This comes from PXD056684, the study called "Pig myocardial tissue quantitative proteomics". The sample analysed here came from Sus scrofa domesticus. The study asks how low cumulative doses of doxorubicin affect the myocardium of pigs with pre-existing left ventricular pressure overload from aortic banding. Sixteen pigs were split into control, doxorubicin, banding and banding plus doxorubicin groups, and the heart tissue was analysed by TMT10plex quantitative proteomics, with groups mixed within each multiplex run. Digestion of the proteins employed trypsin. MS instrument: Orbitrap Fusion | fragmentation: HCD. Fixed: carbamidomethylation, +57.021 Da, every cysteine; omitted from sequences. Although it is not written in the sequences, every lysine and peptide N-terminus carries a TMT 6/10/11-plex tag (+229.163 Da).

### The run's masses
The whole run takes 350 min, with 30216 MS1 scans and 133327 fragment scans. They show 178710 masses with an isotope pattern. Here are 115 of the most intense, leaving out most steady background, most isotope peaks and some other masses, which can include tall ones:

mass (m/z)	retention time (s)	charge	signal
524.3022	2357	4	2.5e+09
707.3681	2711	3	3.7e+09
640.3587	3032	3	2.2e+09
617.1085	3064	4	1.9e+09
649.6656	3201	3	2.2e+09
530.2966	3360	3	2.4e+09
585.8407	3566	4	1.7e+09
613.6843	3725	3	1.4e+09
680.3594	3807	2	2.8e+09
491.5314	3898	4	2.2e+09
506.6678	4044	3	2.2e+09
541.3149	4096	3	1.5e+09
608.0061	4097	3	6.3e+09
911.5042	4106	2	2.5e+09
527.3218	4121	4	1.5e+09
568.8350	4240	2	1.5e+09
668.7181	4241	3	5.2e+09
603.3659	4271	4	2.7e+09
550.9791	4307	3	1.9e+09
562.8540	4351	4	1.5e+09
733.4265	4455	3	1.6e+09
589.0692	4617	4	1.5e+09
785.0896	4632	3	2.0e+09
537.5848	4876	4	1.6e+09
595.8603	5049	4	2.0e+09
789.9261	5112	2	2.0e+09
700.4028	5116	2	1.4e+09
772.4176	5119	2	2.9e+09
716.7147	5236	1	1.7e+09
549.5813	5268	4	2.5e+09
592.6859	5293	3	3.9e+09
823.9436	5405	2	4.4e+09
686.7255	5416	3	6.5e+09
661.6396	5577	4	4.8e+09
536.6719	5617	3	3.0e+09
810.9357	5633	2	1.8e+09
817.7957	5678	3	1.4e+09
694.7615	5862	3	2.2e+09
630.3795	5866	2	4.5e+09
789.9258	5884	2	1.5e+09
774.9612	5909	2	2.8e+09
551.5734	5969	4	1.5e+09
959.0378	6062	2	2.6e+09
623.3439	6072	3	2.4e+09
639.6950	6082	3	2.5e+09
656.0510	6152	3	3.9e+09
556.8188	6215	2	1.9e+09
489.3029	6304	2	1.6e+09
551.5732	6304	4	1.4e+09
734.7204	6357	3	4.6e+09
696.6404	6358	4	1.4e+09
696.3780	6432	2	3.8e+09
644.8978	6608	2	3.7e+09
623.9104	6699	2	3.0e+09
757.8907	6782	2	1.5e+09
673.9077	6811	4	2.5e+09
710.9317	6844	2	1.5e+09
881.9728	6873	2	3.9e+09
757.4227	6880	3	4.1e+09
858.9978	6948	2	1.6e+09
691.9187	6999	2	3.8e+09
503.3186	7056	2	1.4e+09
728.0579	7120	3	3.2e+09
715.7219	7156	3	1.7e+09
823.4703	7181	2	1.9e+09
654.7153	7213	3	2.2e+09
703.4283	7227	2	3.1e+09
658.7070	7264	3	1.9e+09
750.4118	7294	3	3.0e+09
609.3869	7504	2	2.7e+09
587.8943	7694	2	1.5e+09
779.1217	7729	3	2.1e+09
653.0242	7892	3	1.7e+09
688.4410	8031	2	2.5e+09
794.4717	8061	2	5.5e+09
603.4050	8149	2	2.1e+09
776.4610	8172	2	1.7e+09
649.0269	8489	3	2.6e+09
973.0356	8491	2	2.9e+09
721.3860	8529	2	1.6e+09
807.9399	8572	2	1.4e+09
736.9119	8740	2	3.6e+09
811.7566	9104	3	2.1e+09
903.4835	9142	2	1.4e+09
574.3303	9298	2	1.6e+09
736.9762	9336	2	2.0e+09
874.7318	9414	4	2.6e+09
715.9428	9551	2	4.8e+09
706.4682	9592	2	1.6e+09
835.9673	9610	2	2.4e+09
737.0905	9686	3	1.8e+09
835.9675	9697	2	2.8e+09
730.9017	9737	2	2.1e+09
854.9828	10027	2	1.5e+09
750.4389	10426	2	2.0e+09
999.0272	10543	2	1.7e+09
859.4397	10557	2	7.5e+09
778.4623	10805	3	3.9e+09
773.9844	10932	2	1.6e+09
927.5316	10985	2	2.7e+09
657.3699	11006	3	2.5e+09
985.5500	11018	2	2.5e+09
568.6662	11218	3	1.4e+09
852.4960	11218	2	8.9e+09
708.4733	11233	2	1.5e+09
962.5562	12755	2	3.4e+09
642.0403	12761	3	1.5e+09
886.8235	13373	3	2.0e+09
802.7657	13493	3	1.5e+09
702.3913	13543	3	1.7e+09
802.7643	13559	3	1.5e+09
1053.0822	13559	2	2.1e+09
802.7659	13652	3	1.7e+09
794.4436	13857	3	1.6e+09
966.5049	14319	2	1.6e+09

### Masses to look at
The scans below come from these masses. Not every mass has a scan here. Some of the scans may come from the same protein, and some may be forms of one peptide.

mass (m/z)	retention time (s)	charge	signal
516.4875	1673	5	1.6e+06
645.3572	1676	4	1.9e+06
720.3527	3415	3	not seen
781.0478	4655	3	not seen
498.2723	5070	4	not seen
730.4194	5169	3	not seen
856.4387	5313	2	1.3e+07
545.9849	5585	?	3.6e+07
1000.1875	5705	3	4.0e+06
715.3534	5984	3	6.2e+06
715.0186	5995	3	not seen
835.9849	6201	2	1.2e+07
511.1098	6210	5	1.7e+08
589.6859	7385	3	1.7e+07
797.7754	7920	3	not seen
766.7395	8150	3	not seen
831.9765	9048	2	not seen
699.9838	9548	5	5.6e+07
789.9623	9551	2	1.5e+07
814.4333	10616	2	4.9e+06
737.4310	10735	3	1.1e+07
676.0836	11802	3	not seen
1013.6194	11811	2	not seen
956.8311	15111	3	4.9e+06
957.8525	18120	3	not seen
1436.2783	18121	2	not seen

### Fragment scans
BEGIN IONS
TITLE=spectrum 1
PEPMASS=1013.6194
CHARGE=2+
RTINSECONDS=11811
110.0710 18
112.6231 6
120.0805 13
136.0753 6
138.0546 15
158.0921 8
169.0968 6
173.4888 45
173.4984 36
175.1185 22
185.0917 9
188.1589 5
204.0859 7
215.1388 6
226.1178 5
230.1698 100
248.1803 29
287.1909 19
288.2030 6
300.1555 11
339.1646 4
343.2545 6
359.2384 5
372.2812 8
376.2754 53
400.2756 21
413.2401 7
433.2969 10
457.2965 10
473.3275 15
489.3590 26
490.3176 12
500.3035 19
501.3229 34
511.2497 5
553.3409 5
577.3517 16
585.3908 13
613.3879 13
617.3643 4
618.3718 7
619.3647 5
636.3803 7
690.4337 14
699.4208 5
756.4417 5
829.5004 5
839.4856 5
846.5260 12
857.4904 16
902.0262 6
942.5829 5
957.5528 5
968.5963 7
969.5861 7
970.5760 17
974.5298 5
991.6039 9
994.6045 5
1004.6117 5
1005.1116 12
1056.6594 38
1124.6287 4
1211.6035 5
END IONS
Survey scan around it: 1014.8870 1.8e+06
Potential peptides:
1. GLTPTGTLPLGVLSGGK (very high, 99%)
From: Serine/threonine-protein phosphatase (PPP3CC, A0A8D1XGZ6)
Marked peaks: {"230.1698": "whole tag", "376.2754": "y1", "1056.6594": "y9", "501.3229": "b3", "400.2756": "b2", "287.1909": "b1", "970.5760": "b8", "857.4904": "b7", "577.3517": "y4", "473.3275": "a3", "690.4337": "y5", "846.5260": "y7", "1005.1116": "prec-17(2+)", "490.3176": "y3", "300.1555": "TPT internal", "433.2969": "y2", "372.2812": "a2", "413.2401": "LTPT internal", "1004.6117": "prec-18(2+)", "756.4417": "b6", "829.5004": "y7-17", "942.5829": "y8-17", "699.4208": "b5", "839.4856": "b7-18"}

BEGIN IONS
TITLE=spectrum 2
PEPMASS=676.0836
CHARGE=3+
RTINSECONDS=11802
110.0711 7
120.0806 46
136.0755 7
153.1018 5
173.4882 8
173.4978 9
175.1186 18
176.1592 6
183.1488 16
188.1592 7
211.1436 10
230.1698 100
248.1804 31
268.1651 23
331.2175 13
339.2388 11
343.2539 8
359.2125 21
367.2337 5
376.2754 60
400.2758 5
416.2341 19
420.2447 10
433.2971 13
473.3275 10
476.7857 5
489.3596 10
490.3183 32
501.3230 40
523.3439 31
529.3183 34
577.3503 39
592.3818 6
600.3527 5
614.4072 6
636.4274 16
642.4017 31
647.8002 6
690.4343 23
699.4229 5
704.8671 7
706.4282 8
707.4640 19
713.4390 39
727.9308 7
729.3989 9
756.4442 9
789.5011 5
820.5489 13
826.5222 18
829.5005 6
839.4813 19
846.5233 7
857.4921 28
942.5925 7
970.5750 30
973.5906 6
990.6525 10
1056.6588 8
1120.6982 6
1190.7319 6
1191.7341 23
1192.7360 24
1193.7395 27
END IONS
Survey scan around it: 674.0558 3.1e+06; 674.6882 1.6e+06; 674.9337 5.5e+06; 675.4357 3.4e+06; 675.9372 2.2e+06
Same neutral mass as scan 1, in a different charge state and at about the same time. Shared peaks include scan 1's b8, y1, y2, y3, y4, y5, y7 and y9.
Potential peptides:
1. GLTPTGTLPLGVLSGGK (very high, 99%)
From: Serine/threonine-protein phosphatase (PPP3CC, A0A8D1XGZ6)
Marked peaks: {"230.1698": "whole tag", "376.2754": "y1", "501.3230": "b3", "577.3503": "y4", "490.3183": "y3", "970.5750": "b8", "857.4921": "b7", "690.4343": "y5", "268.1651": "PLG internal", "839.4813": "b7-18", "433.2971": "y2", "473.3275": "a3", "756.4442": "b6", "1056.6588": "y9", "846.5233": "y7", "829.5005": "y7-17", "367.2337": "PLGV internal", "400.2758": "b2", "789.5011": "y6", "699.4229": "b5"}

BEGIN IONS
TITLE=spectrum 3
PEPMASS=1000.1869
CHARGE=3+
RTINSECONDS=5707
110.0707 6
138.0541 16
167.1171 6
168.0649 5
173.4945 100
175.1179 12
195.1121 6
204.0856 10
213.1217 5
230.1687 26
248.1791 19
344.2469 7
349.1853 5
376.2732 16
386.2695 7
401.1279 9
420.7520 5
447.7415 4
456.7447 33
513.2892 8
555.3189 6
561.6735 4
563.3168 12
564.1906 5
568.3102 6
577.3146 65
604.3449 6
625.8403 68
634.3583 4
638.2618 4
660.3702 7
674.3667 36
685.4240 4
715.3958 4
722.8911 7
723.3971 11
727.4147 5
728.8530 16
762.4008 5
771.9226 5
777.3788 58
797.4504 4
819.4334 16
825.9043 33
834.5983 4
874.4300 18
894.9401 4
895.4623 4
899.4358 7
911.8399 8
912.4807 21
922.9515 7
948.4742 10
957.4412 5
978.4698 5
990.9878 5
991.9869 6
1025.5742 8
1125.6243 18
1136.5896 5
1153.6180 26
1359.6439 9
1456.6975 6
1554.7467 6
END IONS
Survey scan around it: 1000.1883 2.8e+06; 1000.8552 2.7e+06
Potential peptides:
1. RWPQDLQPPPPPGPQEEGQEEK selected as M+1 (very high, 99%)
From: Spectrin beta chain (SPTB, A0A4X1UEV8)
Marked peaks: {"625.8403": "b8(2+)", "577.3146": "b7(2+)", "777.3788": "y12(2+)", "674.3667": "b9(2+)", "825.9043": "y13(2+)", "456.7447": "b5(2+)", "230.1687": "whole tag", "1153.6180": "b7", "912.4807": "b5", "874.4300": "y14(2+)", "1125.6243": "a7", "819.4334": "y5", "728.8530": "y11(2+)", "376.2732": "y1", "723.3971": "b10(2+) isotope", "948.4742": "y6", "1359.6439": "y10", "513.2892": "b6(2+)", "722.8911": "b10(2+)", "922.9515": "y15(2+)", "386.2695": "b1", "568.3102": "b7-18(2+)", "555.3189": "b2-17", "195.1121": "PP internal", "1456.6975": "y11", "167.1171": "PP-28 internal", "1136.5896": "b7-17", "978.4698": "y16-17(2+)", "349.1853": "PPPG internal", "797.4504": "b4", "447.7415": "b5-18(2+)", "895.4623": "b5-17", "634.3583": "y3"}

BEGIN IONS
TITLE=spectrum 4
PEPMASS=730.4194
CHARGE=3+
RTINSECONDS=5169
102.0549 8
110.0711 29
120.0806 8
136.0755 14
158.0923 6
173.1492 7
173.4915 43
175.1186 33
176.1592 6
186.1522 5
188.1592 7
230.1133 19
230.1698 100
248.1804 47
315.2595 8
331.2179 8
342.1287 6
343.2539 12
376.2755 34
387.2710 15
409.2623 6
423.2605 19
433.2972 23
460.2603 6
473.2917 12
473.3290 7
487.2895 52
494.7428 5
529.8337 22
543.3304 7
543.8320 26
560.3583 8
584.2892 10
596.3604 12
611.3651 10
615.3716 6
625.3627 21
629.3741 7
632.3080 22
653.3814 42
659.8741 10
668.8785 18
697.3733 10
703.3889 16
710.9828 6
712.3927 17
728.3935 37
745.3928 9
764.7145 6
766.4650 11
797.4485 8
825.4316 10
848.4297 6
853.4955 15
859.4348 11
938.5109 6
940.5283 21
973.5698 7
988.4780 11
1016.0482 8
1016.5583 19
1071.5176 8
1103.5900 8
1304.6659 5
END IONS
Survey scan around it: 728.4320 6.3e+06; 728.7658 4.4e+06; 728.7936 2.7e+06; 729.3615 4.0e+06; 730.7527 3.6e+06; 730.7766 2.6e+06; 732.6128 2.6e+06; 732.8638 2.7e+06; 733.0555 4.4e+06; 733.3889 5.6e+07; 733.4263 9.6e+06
Potential peptides:
1. EKEQIYSSLGYGK (very high, 99%)
From: Spectrin beta chain (SPTB, A0A4X1UEV8)
Marked peaks: {"230.1698": "whole tag", "487.2895": "b4(2+)", "653.3814": "y4", "728.3935": "y11-18(2+)", "376.2755": "y1", "543.8320": "b5(2+)", "433.2972": "y2", "625.3627": "b6(2+)", "940.5283": "y7", "423.2605": "b3(2+)", "668.8785": "b7(2+)", "712.3927": "b8(2+)", "703.3889": "b8-18(2+)", "853.4955": "y6", "136.0755": "imm Y", "596.3604": "y3", "766.4650": "y5", "659.8741": "b7-18(2+)", "797.4485": "b10(2+)", "331.2179": "a1", "102.0549": "imm E", "1103.5900": "y8", "973.5698": "b4"}

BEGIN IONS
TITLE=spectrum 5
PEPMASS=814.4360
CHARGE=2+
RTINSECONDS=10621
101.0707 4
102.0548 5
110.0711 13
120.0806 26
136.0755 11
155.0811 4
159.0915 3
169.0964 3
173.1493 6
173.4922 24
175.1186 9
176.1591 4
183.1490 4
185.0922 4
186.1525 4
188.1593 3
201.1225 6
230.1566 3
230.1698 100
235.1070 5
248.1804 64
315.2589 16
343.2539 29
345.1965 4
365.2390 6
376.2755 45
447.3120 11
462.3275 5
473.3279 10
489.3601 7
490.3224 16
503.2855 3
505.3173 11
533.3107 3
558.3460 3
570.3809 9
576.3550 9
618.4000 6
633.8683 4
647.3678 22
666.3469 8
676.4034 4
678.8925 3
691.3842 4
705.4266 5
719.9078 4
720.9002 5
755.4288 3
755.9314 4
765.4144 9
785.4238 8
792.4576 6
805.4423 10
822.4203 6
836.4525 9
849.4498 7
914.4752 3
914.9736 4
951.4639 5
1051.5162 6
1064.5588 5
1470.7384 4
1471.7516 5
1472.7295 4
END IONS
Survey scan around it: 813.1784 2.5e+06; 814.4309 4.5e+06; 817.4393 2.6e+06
Potential peptides:
1. LFWEMDEAK selected as M+1 (very high, 99%)
From: Spectrin beta chain (SPTB, A0A4X1UEV8)
Marked peaks: {"230.1698": "whole tag", "376.2755": "y1", "343.2539": "b1", "120.0806": "imm F", "490.3224": "b2", "315.2589": "a1", "447.3120": "y2", "805.4423": "b4", "576.3550": "y3", "822.4203": "y5", "1051.5162": "b6", "102.0548": "imm E", "951.4639": "y6", "462.3275": "a2", "691.3842": "y4", "676.4034": "b3", "558.3460": "y3-18", "159.0915": "imm W"}

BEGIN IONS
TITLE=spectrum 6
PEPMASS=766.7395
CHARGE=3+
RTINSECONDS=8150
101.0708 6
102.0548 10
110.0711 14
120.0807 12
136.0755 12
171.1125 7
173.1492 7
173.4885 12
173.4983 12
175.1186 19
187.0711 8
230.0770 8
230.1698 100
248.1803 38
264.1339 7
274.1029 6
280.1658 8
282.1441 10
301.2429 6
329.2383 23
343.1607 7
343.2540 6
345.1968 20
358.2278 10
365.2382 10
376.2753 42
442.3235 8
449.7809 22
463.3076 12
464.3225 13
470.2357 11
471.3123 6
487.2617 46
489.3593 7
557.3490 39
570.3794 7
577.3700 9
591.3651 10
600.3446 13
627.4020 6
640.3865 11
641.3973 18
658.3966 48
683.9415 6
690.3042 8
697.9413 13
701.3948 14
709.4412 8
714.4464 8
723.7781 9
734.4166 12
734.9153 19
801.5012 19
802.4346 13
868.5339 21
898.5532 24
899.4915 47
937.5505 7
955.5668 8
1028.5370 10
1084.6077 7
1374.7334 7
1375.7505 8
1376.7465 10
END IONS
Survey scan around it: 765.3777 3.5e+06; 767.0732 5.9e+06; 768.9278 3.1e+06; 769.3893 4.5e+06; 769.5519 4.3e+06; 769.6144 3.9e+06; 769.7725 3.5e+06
Potential peptides:
1. VLDTPLSEGEEPTTLPSQR (very high, 99%)
From: Spectrin beta chain (SPTB, A0A4X1UEV8)
Marked peaks: {"230.1698": "whole tag", "658.3966": "b4", "899.4915": "y8", "487.2617": "y4", "557.3490": "b3", "329.2383": "b1", "868.5339": "b6", "175.1186": "y1", "701.3948": "y6", "600.3446": "y5", "802.4346": "y7", "470.2357": "y4-17", "640.3865": "b4-18", "1028.5370": "y9", "102.0548": "imm E", "955.5668": "b7", "442.3235": "b2", "1084.6077": "b8", "937.5505": "b7-18", "274.1029": "SEG internal", "101.0708": "imm Q", "301.2429": "a1"}

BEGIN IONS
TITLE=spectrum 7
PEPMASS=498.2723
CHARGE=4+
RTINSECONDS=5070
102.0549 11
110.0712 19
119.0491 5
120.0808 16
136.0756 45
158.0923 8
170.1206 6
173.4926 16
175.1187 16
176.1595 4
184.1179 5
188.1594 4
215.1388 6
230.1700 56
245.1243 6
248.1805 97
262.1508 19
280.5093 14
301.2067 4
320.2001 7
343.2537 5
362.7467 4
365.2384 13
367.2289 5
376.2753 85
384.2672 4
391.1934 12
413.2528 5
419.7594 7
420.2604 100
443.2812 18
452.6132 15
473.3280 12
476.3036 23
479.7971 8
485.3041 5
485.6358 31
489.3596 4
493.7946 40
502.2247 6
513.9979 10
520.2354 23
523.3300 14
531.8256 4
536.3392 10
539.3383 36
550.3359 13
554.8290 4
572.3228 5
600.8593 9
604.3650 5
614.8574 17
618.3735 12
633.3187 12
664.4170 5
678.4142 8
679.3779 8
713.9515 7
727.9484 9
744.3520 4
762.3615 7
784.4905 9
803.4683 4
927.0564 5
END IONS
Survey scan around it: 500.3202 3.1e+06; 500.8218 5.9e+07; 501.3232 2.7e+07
Potential peptides:
1. HKDFLEELEESR (very high, 99%)
From: Spectrin beta chain (SPTB, A0A4X1UEV8)
Marked peaks: {"420.2604": "b3(2+)", "230.1700": "whole tag", "493.7946": "b4(2+)", "520.2354": "y4", "262.1508": "y2", "110.0712": "imm H", "614.8574": "b6(2+)", "175.1187": "y1", "120.0808": "imm F", "280.5093": "b3(3+)", "550.3359": "b5(2+)", "391.1934": "y3", "633.3187": "y5", "102.0549": "imm E", "158.0923": "y1-17", "679.3779": "b7(2+)", "762.3615": "y6", "245.1243": "y2-17", "502.2247": "y4-18", "367.2289": "b1", "184.1179": "b1(2+)", "744.3520": "y6-18", "362.7467": "b2(2+)"}

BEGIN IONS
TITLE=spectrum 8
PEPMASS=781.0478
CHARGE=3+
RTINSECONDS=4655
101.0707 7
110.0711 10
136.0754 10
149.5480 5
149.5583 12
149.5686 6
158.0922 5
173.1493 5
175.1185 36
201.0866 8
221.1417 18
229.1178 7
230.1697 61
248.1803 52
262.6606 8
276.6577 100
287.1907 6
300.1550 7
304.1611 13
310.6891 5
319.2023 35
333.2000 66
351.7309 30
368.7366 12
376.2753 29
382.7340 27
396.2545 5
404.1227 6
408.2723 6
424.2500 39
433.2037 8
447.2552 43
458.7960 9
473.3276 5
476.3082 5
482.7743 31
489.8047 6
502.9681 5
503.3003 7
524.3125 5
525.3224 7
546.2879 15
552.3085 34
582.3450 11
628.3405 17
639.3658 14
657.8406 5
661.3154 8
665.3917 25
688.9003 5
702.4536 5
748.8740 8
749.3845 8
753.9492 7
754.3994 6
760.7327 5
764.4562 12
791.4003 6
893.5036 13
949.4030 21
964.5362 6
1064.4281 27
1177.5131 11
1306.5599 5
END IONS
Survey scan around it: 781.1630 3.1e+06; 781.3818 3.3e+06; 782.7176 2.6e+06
Potential peptides:
1. GHQLVEAAEIDCQDIEER (very high, 99%)
From: Spectrin beta chain (SPTB, A0A4X1UEV8)
Marked peaks: {"276.6577": "b3(2+)", "333.2000": "b4(2+)", "230.1697": "whole tag", "447.2552": "b6(2+)", "424.2500": "b2", "175.1185": "y1", "552.3085": "b3", "482.7743": "b7(2+)", "382.7340": "b5(2+)", "1064.4281": "y8", "665.3917": "b4", "949.4030": "y7", "546.2879": "y4", "304.1611": "y2", "893.5036": "b6", "764.4562": "b5", "1177.5131": "y9", "110.0711": "imm H", "661.3154": "y5", "433.2037": "y3", "201.0866": "EA internal", "101.0707": "imm Q", "229.1178": "VE internal", "300.1550": "VEA internal", "964.5362": "b7", "404.1227": "DCQ internal", "287.1907": "b1", "1306.5599": "y10", "158.0922": "y1-17", "396.2545": "a2", "524.3125": "a3"}

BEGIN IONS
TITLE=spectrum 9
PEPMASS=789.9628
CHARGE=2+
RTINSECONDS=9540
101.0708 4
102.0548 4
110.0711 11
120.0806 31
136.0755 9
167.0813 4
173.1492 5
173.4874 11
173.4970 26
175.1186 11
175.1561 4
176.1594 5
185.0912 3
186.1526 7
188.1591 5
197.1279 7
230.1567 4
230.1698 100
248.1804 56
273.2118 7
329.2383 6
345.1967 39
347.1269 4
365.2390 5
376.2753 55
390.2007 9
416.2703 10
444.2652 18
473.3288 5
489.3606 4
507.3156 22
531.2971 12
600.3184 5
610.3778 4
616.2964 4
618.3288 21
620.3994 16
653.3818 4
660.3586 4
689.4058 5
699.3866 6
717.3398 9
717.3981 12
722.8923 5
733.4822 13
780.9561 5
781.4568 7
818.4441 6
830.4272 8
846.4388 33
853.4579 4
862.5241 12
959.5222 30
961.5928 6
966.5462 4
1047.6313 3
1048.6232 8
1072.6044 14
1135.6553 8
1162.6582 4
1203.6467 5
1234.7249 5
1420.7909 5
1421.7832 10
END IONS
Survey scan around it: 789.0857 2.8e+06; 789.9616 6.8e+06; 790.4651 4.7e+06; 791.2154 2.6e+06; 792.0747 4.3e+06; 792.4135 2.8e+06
Potential peptides:
1. DVSSVELLMK (very high, 99%)
From: Spectrin beta chain (SPTB, A0A4X1UEV8)
Marked peaks: {"230.1698": "whole tag", "376.2753": "y1", "345.1967": "b1", "846.4388": "b6", "959.5222": "b7", "507.3156": "y2", "618.3288": "b4", "444.2652": "b2", "620.3994": "y3", "1072.6044": "b8", "733.4822": "y4", "862.5241": "y5", "717.3981": "b5", "531.2971": "b3", "416.2703": "a2", "1048.6232": "y7", "1135.6553": "y8", "781.4568": "prec-18(2+) isotope", "699.3866": "b5-18", "818.4441": "a6", "961.5928": "y6", "1234.7249": "y9", "600.3184": "b4-18", "689.4058": "a5", "1203.6467": "b9", "780.9561": "prec-18(2+)", "102.0548": "imm E"}

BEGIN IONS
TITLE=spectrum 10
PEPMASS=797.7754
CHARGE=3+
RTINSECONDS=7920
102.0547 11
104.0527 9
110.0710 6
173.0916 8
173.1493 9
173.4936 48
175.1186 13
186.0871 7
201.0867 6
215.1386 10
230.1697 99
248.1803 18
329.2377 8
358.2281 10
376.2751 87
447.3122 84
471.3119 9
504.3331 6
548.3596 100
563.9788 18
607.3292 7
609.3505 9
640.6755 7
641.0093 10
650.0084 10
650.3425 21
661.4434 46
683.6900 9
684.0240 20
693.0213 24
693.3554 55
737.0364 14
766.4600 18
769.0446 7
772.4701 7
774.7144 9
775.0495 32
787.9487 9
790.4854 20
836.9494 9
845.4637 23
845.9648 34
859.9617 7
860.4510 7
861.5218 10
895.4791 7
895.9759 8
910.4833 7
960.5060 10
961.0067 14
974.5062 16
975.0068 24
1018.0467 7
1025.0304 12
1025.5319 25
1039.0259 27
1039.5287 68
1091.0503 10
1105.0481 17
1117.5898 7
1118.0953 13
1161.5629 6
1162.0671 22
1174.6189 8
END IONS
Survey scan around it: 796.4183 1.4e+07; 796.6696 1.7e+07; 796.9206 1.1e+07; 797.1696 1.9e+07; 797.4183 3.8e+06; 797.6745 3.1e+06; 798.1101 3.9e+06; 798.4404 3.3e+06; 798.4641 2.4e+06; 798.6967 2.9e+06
Potential peptides:
1. QLMEEKPQFEALVSQR (high, 90%)
From: Spectrin beta chain (SPTB, A0A4X1UEV8)
Marked peaks: {"230.1697": "whole tag", "961.0067": "y14(2+)", "175.1186": "y1", "102.0547": "imm E", "358.2281": "b1", "641.0093": "y14(3+)", "104.0527": "imm M", "471.3119": "b2", "609.3505": "b6(2+)", "1174.6189": "y10", "895.9759": "b11(2+) isotope", "859.9617": "b10(2+)", "895.4791": "b11(2+)"}
Probably mixed in: VKEMTERLEDEEEMNAELTAK, 4+, precursor 796.42. Ions: y1 376.2751, y2 447.3122, y3 548.3596, y4 661.4434, y5 790.4854, y6 861.5218

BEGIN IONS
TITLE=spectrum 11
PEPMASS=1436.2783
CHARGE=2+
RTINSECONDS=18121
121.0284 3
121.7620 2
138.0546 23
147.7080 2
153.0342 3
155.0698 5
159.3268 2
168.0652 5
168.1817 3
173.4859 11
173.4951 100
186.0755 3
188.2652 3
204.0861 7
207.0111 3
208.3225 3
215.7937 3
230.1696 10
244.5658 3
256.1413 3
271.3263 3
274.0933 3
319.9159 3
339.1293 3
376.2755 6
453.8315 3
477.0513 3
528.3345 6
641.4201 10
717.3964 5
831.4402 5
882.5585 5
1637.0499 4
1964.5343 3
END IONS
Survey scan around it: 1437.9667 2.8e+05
Potential peptides:
1. QLGIIQLLDPEDVFTENPDEK (high, 90%)
From: Spectrin beta chain (SPTB, A0A4X1UEV8)
Marked peaks: {"641.4201": "b4", "230.1696": "whole tag", "376.2755": "y1", "528.3345": "b3", "882.5585": "b6", "831.4402": "y5", "717.3964": "y4"}

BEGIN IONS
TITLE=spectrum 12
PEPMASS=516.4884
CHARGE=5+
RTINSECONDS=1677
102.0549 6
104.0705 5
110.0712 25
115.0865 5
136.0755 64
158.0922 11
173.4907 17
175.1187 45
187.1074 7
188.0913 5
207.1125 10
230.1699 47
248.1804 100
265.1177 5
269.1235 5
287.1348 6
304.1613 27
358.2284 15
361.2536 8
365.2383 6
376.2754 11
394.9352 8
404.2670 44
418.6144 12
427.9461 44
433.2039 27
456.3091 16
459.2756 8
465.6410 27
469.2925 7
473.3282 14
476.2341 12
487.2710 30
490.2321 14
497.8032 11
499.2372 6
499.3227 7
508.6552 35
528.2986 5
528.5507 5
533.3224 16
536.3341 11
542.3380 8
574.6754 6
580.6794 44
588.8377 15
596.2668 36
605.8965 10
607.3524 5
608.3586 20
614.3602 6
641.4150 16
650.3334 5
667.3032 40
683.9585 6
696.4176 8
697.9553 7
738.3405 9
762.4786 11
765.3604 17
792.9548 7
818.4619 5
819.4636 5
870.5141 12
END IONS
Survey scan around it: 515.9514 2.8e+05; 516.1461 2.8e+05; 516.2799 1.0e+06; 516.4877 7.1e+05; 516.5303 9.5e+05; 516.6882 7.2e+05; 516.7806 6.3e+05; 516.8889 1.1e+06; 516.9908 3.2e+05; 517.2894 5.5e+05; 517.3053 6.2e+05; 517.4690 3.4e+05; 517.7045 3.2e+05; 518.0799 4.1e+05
Potential peptides:
1. KKHEAIETDTAAYEER (very high, 99%)
From: Spectrin beta chain (SPTB, A0A4X1UEV8)
Marked peaks: {"136.0755": "imm Y", "230.1699": "whole tag", "175.1187": "y1", "404.2670": "b4(3+)", "580.6794": "b9(3+)", "427.9461": "b5(3+)", "667.3032": "y5", "596.2668": "y4", "508.6552": "b7(3+)", "465.6410": "b6(3+)", "304.1613": "y2", "433.2039": "y3", "110.0712": "imm H", "641.4150": "b5(2+)", "870.5141": "b9(2+)", "158.0922": "y1-17", "762.4786": "b7(2+)", "605.8965": "b4(2+)", "738.3405": "y6", "361.2536": "b3(3+)", "542.3380": "b8(3+)", "697.9553": "b6(2+)", "102.0549": "imm E", "287.1348": "y2-17", "614.3602": "b10(3+)"}

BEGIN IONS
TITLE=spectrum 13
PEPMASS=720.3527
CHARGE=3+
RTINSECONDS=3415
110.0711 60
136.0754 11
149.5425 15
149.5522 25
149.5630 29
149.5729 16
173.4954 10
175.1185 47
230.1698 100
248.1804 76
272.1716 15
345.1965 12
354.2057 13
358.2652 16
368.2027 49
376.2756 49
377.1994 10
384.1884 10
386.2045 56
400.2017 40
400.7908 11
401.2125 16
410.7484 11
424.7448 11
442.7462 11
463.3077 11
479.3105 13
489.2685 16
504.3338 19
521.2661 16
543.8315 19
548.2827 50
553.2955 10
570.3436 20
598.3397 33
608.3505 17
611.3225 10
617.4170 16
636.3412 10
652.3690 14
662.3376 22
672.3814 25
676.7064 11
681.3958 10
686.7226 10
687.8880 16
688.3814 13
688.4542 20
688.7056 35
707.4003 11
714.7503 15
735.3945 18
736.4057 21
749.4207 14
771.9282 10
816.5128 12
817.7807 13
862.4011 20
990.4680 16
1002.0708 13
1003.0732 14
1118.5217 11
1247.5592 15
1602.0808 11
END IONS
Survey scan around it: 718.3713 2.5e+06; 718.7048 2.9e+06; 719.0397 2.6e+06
Potential peptides:
1. GVM(ox)EHLEQQAQDFPER (very high, 99%)
From: Spectrin beta chain (SPTB, A0A4X1UEV8)
Marked peaks: {"230.1698": "whole tag", "110.0711": "imm H", "548.2827": "y4", "175.1185": "y1", "400.2017": "b5(2+)", "598.3397": "b4-64", "662.3376": "b4", "862.4011": "y7", "735.3945": "b5-64", "990.4680": "y8", "521.2661": "b7(2+)", "358.2652": "a2", "401.2125": "y3", "1247.5592": "y10", "1118.5217": "y9", "384.1884": "y3-17"}

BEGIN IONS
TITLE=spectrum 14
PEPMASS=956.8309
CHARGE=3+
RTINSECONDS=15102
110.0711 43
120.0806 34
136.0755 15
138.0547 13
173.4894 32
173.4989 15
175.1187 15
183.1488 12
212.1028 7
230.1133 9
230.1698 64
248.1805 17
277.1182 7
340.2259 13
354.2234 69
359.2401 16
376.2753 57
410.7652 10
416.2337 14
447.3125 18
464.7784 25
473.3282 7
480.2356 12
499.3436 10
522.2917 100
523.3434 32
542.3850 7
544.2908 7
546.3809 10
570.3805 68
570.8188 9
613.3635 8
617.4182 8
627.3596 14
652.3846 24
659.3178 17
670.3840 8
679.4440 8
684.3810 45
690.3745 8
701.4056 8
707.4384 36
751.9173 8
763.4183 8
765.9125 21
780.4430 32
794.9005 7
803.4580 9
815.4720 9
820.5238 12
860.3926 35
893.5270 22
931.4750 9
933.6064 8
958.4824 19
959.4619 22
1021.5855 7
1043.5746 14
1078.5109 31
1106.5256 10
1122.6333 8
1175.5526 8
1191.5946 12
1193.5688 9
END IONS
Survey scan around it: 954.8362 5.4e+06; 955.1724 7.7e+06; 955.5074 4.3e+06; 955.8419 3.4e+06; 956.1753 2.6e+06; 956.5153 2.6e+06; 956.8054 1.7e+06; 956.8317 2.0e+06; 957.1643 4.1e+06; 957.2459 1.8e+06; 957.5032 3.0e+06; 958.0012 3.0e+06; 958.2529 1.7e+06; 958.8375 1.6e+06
Potential peptides:
1. VGALEQESHRLM(ox)ESHREQEK selected as M+1 (low, 50%)
From: Spectrin beta chain (SPTB, A0A4X1UEV8), if the peptide is right
Marked peaks: {"570.3805": "b4", "230.1698": "whole tag", "376.2753": "y1", "110.0711": "imm H", "1043.5746": "b8", "542.3850": "a4"}

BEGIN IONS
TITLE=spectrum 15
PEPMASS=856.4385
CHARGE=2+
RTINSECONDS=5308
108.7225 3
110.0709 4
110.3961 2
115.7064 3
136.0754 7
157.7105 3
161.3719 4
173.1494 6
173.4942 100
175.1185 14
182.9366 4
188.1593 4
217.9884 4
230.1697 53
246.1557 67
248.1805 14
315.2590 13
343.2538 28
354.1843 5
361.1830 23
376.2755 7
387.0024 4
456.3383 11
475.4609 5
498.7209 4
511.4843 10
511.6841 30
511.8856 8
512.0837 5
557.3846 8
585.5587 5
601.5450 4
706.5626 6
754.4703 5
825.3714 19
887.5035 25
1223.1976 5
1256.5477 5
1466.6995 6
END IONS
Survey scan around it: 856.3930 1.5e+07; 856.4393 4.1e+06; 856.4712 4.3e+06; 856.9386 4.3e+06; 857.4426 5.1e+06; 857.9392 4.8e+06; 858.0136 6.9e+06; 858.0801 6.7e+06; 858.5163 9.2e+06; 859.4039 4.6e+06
Potential peptides:
1. LLTSQDVSYDDAR (very high, 99%)
From: Spectrin beta chain (SPTB, A0A4X1UEV8)
Marked peaks: {"246.1557": "y2", "230.1697": "whole tag", "343.2538": "b1", "887.5035": "b6", "361.1830": "y3", "825.3714": "y7", "175.1185": "y1", "315.2590": "a1", "456.3383": "b2", "557.3846": "b3", "136.0754": "imm Y", "1256.5477": "y11", "754.4703": "b5-18"}

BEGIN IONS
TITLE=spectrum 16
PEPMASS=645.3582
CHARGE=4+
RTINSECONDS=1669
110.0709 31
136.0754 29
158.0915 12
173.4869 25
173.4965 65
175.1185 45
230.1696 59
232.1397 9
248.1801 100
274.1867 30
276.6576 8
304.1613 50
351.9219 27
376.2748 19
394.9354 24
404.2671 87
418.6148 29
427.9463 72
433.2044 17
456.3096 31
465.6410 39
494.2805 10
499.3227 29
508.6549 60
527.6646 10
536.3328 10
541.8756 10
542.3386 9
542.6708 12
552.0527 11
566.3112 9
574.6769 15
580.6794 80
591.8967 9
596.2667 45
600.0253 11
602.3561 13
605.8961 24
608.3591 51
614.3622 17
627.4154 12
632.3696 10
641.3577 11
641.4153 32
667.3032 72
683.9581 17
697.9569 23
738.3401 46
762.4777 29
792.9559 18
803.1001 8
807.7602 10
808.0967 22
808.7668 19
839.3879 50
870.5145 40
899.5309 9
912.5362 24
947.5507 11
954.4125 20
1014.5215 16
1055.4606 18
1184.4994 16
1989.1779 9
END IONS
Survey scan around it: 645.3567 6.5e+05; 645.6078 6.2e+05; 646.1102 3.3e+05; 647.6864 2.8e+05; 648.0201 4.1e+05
The same neutral mass as scan 12, at another charge and at about the same time. Shared peaks include that scan's b9(3+), b10(3+), y1, y2, y3, y4, y5 and y6.
Potential peptides:
1. KKHEAIETDTAAYEER (very high, 99%)
From: Spectrin beta chain (SPTB, A0A4X1UEV8)
Marked peaks: {"404.2671": "b4(3+)", "580.6794": "b9(3+)", "667.3032": "y5", "427.9463": "b5(3+)", "508.6549": "b7(3+)", "230.1696": "whole tag", "839.3879": "y7", "304.1613": "y2", "738.3401": "y6", "596.2667": "y4", "175.1185": "y1", "870.5145": "b9(2+)", "465.6410": "b6(3+)", "641.4153": "b5(2+)", "110.0709": "imm H", "136.0754": "imm Y", "762.4777": "b7(2+)", "605.8961": "b4(2+)", "697.9569": "b6(2+)", "954.4125": "y8", "1055.4606": "y9", "433.2044": "y3", "614.3622": "b10(3+)", "1184.4994": "y10", "542.6708": "b8(3+) isotope", "158.0915": "y1-17", "947.5507": "b11-18(2+)", "542.3386": "b8(3+)"}

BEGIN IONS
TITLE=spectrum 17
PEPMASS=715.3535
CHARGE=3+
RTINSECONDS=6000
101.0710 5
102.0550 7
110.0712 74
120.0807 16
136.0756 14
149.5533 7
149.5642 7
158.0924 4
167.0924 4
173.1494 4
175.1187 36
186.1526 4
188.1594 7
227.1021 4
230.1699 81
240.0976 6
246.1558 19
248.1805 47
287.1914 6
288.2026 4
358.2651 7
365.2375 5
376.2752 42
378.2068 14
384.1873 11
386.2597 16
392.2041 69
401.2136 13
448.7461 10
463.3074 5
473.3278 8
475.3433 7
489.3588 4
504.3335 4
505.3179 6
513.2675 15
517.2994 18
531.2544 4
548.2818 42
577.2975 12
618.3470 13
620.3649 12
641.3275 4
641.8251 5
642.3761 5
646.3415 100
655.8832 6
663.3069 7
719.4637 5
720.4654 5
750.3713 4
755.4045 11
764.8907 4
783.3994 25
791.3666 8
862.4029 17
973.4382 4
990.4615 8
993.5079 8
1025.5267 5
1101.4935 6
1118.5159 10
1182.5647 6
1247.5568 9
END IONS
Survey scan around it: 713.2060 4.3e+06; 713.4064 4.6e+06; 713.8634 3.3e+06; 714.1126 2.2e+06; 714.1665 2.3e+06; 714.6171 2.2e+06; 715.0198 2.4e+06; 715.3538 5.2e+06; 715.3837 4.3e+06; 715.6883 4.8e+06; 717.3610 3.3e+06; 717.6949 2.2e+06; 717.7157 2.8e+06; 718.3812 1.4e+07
Potential peptides:
1. GVMEHLEQQAQDFPER selected as M+1 (very high, 99%)
From: Spectrin beta chain (SPTB, A0A4X1UEV8)
Marked peaks: {"646.3415": "b4", "230.1699": "whole tag", "110.0712": "imm H", "392.2041": "b5(2+)", "548.2818": "y4", "175.1187": "y1", "783.3994": "b5", "517.2994": "b3", "862.4029": "y7", "386.2597": "b2", "120.0807": "imm F", "513.2675": "b7(2+)", "401.2136": "y3", "618.3470": "a4", "577.2975": "b8(2+)", "384.1873": "y3-17", "755.4045": "a5", "448.7461": "b6(2+)", "1118.5159": "y9", "1247.5568": "y10", "791.3666": "y6", "990.4615": "y8", "102.0550": "imm E", "663.3069": "y5", "358.2651": "a2", "287.1914": "b1", "1101.4935": "y9-17", "641.8251": "b9(2+) isotope", "101.0710": "imm Q", "1025.5267": "b7", "227.1021": "PE internal", "158.0924": "y1-17", "531.2544": "y4-17", "973.4382": "y8-17", "641.3275": "b9(2+)"}

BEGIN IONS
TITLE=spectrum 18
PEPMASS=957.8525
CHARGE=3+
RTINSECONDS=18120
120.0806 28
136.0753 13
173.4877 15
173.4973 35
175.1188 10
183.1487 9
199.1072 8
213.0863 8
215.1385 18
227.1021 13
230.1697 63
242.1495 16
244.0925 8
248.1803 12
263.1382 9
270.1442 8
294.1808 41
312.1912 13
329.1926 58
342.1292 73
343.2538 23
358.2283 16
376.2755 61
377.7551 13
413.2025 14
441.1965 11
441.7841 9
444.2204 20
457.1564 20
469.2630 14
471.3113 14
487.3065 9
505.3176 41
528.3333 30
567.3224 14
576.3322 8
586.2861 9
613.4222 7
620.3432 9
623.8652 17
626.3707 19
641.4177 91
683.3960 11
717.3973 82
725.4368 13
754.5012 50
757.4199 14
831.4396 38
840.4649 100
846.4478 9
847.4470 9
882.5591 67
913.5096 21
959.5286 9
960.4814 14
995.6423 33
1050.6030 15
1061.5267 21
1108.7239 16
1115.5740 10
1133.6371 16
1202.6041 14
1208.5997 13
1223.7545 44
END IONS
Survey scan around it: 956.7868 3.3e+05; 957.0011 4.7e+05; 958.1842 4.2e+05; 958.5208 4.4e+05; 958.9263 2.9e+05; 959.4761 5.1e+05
Same neutral mass as scan 11, at another charge and at about the same time. Recurring here: scan 11's b3, b4, b6, y1, y4 and y5.
Potential peptides:
1. QLGIIQLLDPEDVFTENPDEK (very high, 99%)
From: Spectrin beta chain (SPTB, A0A4X1UEV8)
Marked peaks: {"641.4177": "b4", "717.3973": "y4", "342.1292": "DPE internal", "882.5591": "b6", "230.1697": "whole tag", "376.2755": "y1", "754.5012": "b5", "1223.7545": "b9", "505.3176": "y2", "831.4396": "y5", "995.6423": "b7", "528.3333": "b3", "120.0806": "imm F", "1061.5267": "y7", "457.1564": "DPED internal", "1108.7239": "b8", "242.1495": "IQ internal", "358.2283": "b1", "471.3113": "b2", "960.4814": "y6", "227.1021": "PE internal", "1208.5997": "y8", "441.1965": "PEDV internal", "487.3065": "y2-18", "620.3432": "y3", "213.0863": "DP internal", "199.1072": "PE-28 internal", "244.0925": "EN internal", "613.4222": "a4"}

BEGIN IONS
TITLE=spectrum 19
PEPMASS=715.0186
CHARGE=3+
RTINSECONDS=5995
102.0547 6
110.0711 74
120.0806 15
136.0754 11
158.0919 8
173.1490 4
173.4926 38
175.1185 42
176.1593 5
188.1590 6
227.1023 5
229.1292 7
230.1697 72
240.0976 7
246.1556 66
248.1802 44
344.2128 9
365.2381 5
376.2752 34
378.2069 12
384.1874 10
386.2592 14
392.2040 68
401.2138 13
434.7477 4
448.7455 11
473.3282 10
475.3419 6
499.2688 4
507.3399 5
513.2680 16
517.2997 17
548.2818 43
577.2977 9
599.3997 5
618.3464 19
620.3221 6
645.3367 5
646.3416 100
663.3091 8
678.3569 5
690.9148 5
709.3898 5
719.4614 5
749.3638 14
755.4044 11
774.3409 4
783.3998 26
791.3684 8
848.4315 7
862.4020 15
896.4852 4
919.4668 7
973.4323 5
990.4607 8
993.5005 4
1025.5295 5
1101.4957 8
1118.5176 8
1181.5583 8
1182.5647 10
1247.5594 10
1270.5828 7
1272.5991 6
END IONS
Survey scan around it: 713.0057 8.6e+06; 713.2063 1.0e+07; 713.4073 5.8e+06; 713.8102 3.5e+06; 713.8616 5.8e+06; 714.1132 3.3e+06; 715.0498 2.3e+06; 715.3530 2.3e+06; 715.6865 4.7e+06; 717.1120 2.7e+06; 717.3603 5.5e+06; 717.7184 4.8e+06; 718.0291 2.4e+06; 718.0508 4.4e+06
Against scan 13, this peptide measures about 16.00 Da lighter. Recurring here: scan 13's y1, y3, y4, y7, y8, y9 and y10. Shifted by that mass, divided by the ion's charge: that scan's b4 to 646.3416, b5(2+) to 392.2040, b7(2+) to 513.2680.
Potential peptides:
1. GVMEHLEQQAQDFPER (very high, 99%)
From: Spectrin beta chain (SPTB, A0A4X1UEV8)
Marked peaks: {"646.3416": "b4", "110.0711": "imm H", "230.1697": "whole tag", "392.2040": "b5(2+)", "548.2818": "y4", "175.1185": "y1", "783.3998": "b5", "618.3464": "a4", "517.2997": "b3", "513.2680": "b7(2+)", "120.0806": "imm F", "862.4020": "y7", "386.2592": "b2", "749.3638": "y12(2+)", "401.2138": "y3", "755.4044": "a5", "448.7455": "b6(2+)", "384.1874": "y3-17", "1247.5594": "y10", "577.2977": "b8(2+)", "158.0919": "y1-17", "663.3091": "y5", "1118.5176": "y9", "990.4607": "y8", "791.3684": "y6", "1101.4957": "y9-17", "102.0547": "imm E", "973.4323": "y8-17", "227.1023": "PE internal", "1025.5295": "b7", "774.3409": "y6-17", "896.4852": "b6"}
Probably mixed in: NFEEVAFDAR, 2+, precursor 713.86. Ions: y2 246.1556, b3 620.3221, y6 678.3569, b5 848.4315, b6 919.4668, b8 1181.5583

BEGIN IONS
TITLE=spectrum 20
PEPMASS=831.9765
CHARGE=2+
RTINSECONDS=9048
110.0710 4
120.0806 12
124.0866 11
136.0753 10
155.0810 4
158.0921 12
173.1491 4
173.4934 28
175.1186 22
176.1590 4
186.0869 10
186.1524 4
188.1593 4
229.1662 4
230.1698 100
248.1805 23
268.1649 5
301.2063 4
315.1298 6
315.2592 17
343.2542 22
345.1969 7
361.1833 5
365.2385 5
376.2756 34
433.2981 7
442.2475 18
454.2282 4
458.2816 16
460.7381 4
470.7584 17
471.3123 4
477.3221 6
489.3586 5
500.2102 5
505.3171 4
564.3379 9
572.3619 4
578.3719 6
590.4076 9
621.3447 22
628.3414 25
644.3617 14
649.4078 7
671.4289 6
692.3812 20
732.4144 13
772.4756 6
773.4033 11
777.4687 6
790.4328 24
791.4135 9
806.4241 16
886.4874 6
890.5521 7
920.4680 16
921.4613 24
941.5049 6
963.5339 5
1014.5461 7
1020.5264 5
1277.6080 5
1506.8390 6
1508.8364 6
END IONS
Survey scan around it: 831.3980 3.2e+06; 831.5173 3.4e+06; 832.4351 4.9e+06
Potential peptides:
1. LWDELQATTK (very high, 98%)
From: Spectrin beta chain (SPTB, A0A4X1UEV8)
Marked peaks: {"230.1698": "whole tag", "376.2756": "y1", "343.2542": "b1", "315.2592": "a1", "644.3617": "b3", "773.4033": "b4", "890.5521": "y6", "1014.5461": "b6", "649.4078": "y4", "578.3719": "y3", "777.4687": "y5", "477.3221": "y2", "886.4874": "b5"}

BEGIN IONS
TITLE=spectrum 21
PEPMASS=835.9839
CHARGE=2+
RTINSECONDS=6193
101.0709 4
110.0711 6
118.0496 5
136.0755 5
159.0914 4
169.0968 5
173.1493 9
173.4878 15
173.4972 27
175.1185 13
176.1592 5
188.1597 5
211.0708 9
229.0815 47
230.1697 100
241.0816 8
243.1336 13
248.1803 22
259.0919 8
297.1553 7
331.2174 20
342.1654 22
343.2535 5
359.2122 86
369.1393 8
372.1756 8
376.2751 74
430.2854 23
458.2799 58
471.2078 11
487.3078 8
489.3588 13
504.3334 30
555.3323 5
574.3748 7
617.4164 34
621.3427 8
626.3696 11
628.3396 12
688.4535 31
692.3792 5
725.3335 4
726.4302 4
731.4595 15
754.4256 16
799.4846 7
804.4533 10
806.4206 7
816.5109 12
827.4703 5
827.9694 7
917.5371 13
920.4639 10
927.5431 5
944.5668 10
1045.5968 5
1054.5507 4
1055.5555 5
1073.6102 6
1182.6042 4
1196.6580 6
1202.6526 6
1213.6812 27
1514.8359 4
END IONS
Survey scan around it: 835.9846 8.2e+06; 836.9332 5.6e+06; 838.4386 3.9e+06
Potential peptides:
1. EVPAQWNQLK (very high, 99%)
From: Spectrin beta chain (SPTB, A0A4X1UEV8)
Marked peaks: {"230.1697": "whole tag", "359.2122": "b1", "376.2751": "y1", "458.2799": "b2", "617.4164": "y3", "1213.6812": "y8", "430.2854": "a2", "331.2174": "a1", "754.4256": "b5", "731.4595": "y4", "489.3588": "y2", "917.5371": "y5", "626.3696": "b4", "297.1553": "PAQ internal", "827.9694": "prec-17(2+) isotope", "1196.6580": "y8-17", "827.4703": "prec-17(2+)", "169.0968": "PA internal", "555.3323": "b3", "1045.5968": "y6", "1055.5555": "b7 isotope", "1054.5507": "b7", "159.0914": "imm W", "726.4302": "a5", "101.0709": "imm Q", "725.3335": "PAQWNQ internal", "1182.6042": "b8"}

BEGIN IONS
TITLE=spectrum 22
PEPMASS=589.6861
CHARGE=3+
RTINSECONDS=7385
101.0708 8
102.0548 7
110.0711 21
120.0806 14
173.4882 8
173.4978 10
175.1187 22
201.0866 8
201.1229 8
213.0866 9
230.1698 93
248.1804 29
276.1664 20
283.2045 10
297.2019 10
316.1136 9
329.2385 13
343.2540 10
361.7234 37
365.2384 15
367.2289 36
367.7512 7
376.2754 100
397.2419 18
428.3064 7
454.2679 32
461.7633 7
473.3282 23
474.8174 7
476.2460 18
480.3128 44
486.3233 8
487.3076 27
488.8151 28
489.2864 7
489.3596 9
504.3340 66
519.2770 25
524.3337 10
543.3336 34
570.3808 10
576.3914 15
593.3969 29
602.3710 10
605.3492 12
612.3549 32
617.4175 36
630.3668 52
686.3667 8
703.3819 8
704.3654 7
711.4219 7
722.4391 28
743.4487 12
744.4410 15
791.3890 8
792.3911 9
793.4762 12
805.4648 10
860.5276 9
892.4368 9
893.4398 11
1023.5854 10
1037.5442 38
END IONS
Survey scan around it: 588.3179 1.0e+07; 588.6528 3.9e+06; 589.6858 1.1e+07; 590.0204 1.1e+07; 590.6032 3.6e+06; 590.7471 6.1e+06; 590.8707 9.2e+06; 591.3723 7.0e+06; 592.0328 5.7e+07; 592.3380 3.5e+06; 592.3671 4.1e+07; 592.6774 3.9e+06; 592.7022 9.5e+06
Potential peptides:
1. HLLEAEDLLQK (very high, 99%)
From: Spectrin beta chain (SPTB, A0A4X1UEV8)
Marked peaks: {"376.2754": "y1", "230.1698": "whole tag", "504.3340": "y2", "480.3128": "b2", "1037.5442": "b7", "361.7234": "b4(2+)", "617.4175": "y3", "367.2289": "b1", "593.3969": "b3", "722.4391": "b4", "487.3076": "y2-17", "519.2770": "b7(2+)", "110.0711": "imm H", "397.2419": "b5(2+)", "793.4762": "b5", "297.2019": "b3(2+)", "316.1136": "AED internal", "101.0708": "imm Q", "201.0866": "EA internal", "486.3233": "y2-18", "461.7633": "b6(2+)", "102.0548": "imm E"}
Probably mixed in: VVDSLQTSLDAETR, 3+, precursor 588.32. Ions: y1 175.1187, y2 276.1664, b2 428.3064, y4 476.2460, b3 543.3336, b4 630.3668, b5 743.4487, y7 791.3890, y8 892.4368

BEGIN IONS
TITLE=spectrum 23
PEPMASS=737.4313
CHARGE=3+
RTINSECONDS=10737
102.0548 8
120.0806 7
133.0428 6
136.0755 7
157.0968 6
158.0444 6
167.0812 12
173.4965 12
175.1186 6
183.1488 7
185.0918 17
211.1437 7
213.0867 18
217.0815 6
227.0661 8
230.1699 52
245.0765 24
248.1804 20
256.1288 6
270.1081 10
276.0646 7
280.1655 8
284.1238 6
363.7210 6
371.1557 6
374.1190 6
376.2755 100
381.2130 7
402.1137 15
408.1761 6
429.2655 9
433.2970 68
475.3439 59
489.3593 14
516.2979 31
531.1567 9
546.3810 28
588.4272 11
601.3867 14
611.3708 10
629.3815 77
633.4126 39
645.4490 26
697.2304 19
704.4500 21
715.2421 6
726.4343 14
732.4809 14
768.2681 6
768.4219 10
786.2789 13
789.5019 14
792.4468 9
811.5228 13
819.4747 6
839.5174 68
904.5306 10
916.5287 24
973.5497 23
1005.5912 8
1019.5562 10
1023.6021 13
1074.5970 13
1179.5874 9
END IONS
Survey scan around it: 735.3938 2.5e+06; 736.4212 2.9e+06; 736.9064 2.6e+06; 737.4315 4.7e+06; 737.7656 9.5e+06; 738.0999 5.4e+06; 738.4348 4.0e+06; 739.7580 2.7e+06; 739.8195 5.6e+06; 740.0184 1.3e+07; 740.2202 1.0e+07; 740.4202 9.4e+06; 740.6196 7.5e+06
Potential peptides:
1. AQSLPLPSITGPDASLGK (very high, 99%)
From: Spectrin beta chain (SPTB, A0A4X1UEV8)
Marked peaks: {"376.2755": "y1", "629.3815": "b4", "433.2970": "y2", "839.5174": "b6", "230.1699": "whole tag", "633.4126": "y4", "516.2979": "b3", "546.3810": "y3", "916.5287": "y7", "973.5497": "y8", "704.4500": "y5", "213.0867": "PD internal", "185.0918": "PS internal", "601.3867": "a4", "726.4343": "b5", "811.5228": "a6", "1074.5970": "y9", "1023.6021": "b8", "167.0812": "PS-18 internal", "270.1081": "GPD internal", "611.3708": "b4-18", "429.2655": "b2", "1005.5912": "b8-18", "211.1437": "LP internal", "183.1488": "LP-28 internal", "284.1238": "PDA internal", "371.1557": "TGPD internal", "157.0968": "PS-28 internal", "819.4747": "y6", "256.1288": "TGP internal"}

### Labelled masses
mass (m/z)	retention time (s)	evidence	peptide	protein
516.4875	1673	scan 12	KKHEAIETDTAAYEER	SPTB
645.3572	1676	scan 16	KKHEAIETDTAAYEER	SPTB
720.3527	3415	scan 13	GVM(ox)EHLEQQAQDFPER	SPTB
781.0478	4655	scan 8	GHQLVEAAEIDCQDIEER	SPTB
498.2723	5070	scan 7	HKDFLEELEESR	SPTB
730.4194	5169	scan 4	EKEQIYSSLGYGK	SPTB
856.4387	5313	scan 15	LLTSQDVSYDDAR	SPTB
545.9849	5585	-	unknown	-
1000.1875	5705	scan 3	RWPQDLQPPPPPGPQEEGQEEK selected as M+1	SPTB
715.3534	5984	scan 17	GVMEHLEQQAQDFPER selected as M+1	SPTB
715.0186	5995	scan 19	GVMEHLEQQAQDFPER	SPTB
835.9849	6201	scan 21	EVPAQWNQLK	SPTB
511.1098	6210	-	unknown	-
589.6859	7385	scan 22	HLLEAEDLLQK	SPTB
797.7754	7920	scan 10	QLMEEKPQFEALVSQR	SPTB
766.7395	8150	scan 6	VLDTPLSEGEEPTTLPSQR	SPTB
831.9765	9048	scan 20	LWDELQATTK	SPTB
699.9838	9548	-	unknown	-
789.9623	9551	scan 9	DVSSVELLMK	SPTB
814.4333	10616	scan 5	LFWEMDEAK selected as M+1	SPTB
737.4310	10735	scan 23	AQSLPLPSITGPDASLGK	SPTB
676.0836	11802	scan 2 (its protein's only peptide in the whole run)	GLTPTGTLPLGVLSGGK	PPP3CC (rests on one peptide)
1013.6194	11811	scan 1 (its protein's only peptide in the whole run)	GLTPTGTLPLGVLSGGK	PPP3CC (rests on one peptide)
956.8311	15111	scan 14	VGALEQESHRLM(ox)ESHREQEK selected as M+1 (only a guess)	SPTB, if the peptide is right
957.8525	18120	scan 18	QLGIIQLLDPEDVFTENPDEK	SPTB
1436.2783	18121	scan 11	QLGIIQLLDPEDVFTENPDEK	SPTB

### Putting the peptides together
- Scans 3, 4, 5, 6, 7, 8, 9, 10, 11, 12, 13, 15, 16, 17, 18, 19, 20, 21, 22 and 23: 16 peptides of Spectrin beta chain (SPTB, A0A4X1UEV8). These scans cover residues 338-358, 556-571, 653-663, 736-744, 749-761, 824-833, 889-916, 1398-1410, 1442-1457, 1464-1473, 1645-1662, 2038-2047, 2225-2246, 2261-2279 and 2403-2420 of its 2434 residues. Scan 14 may belong here too.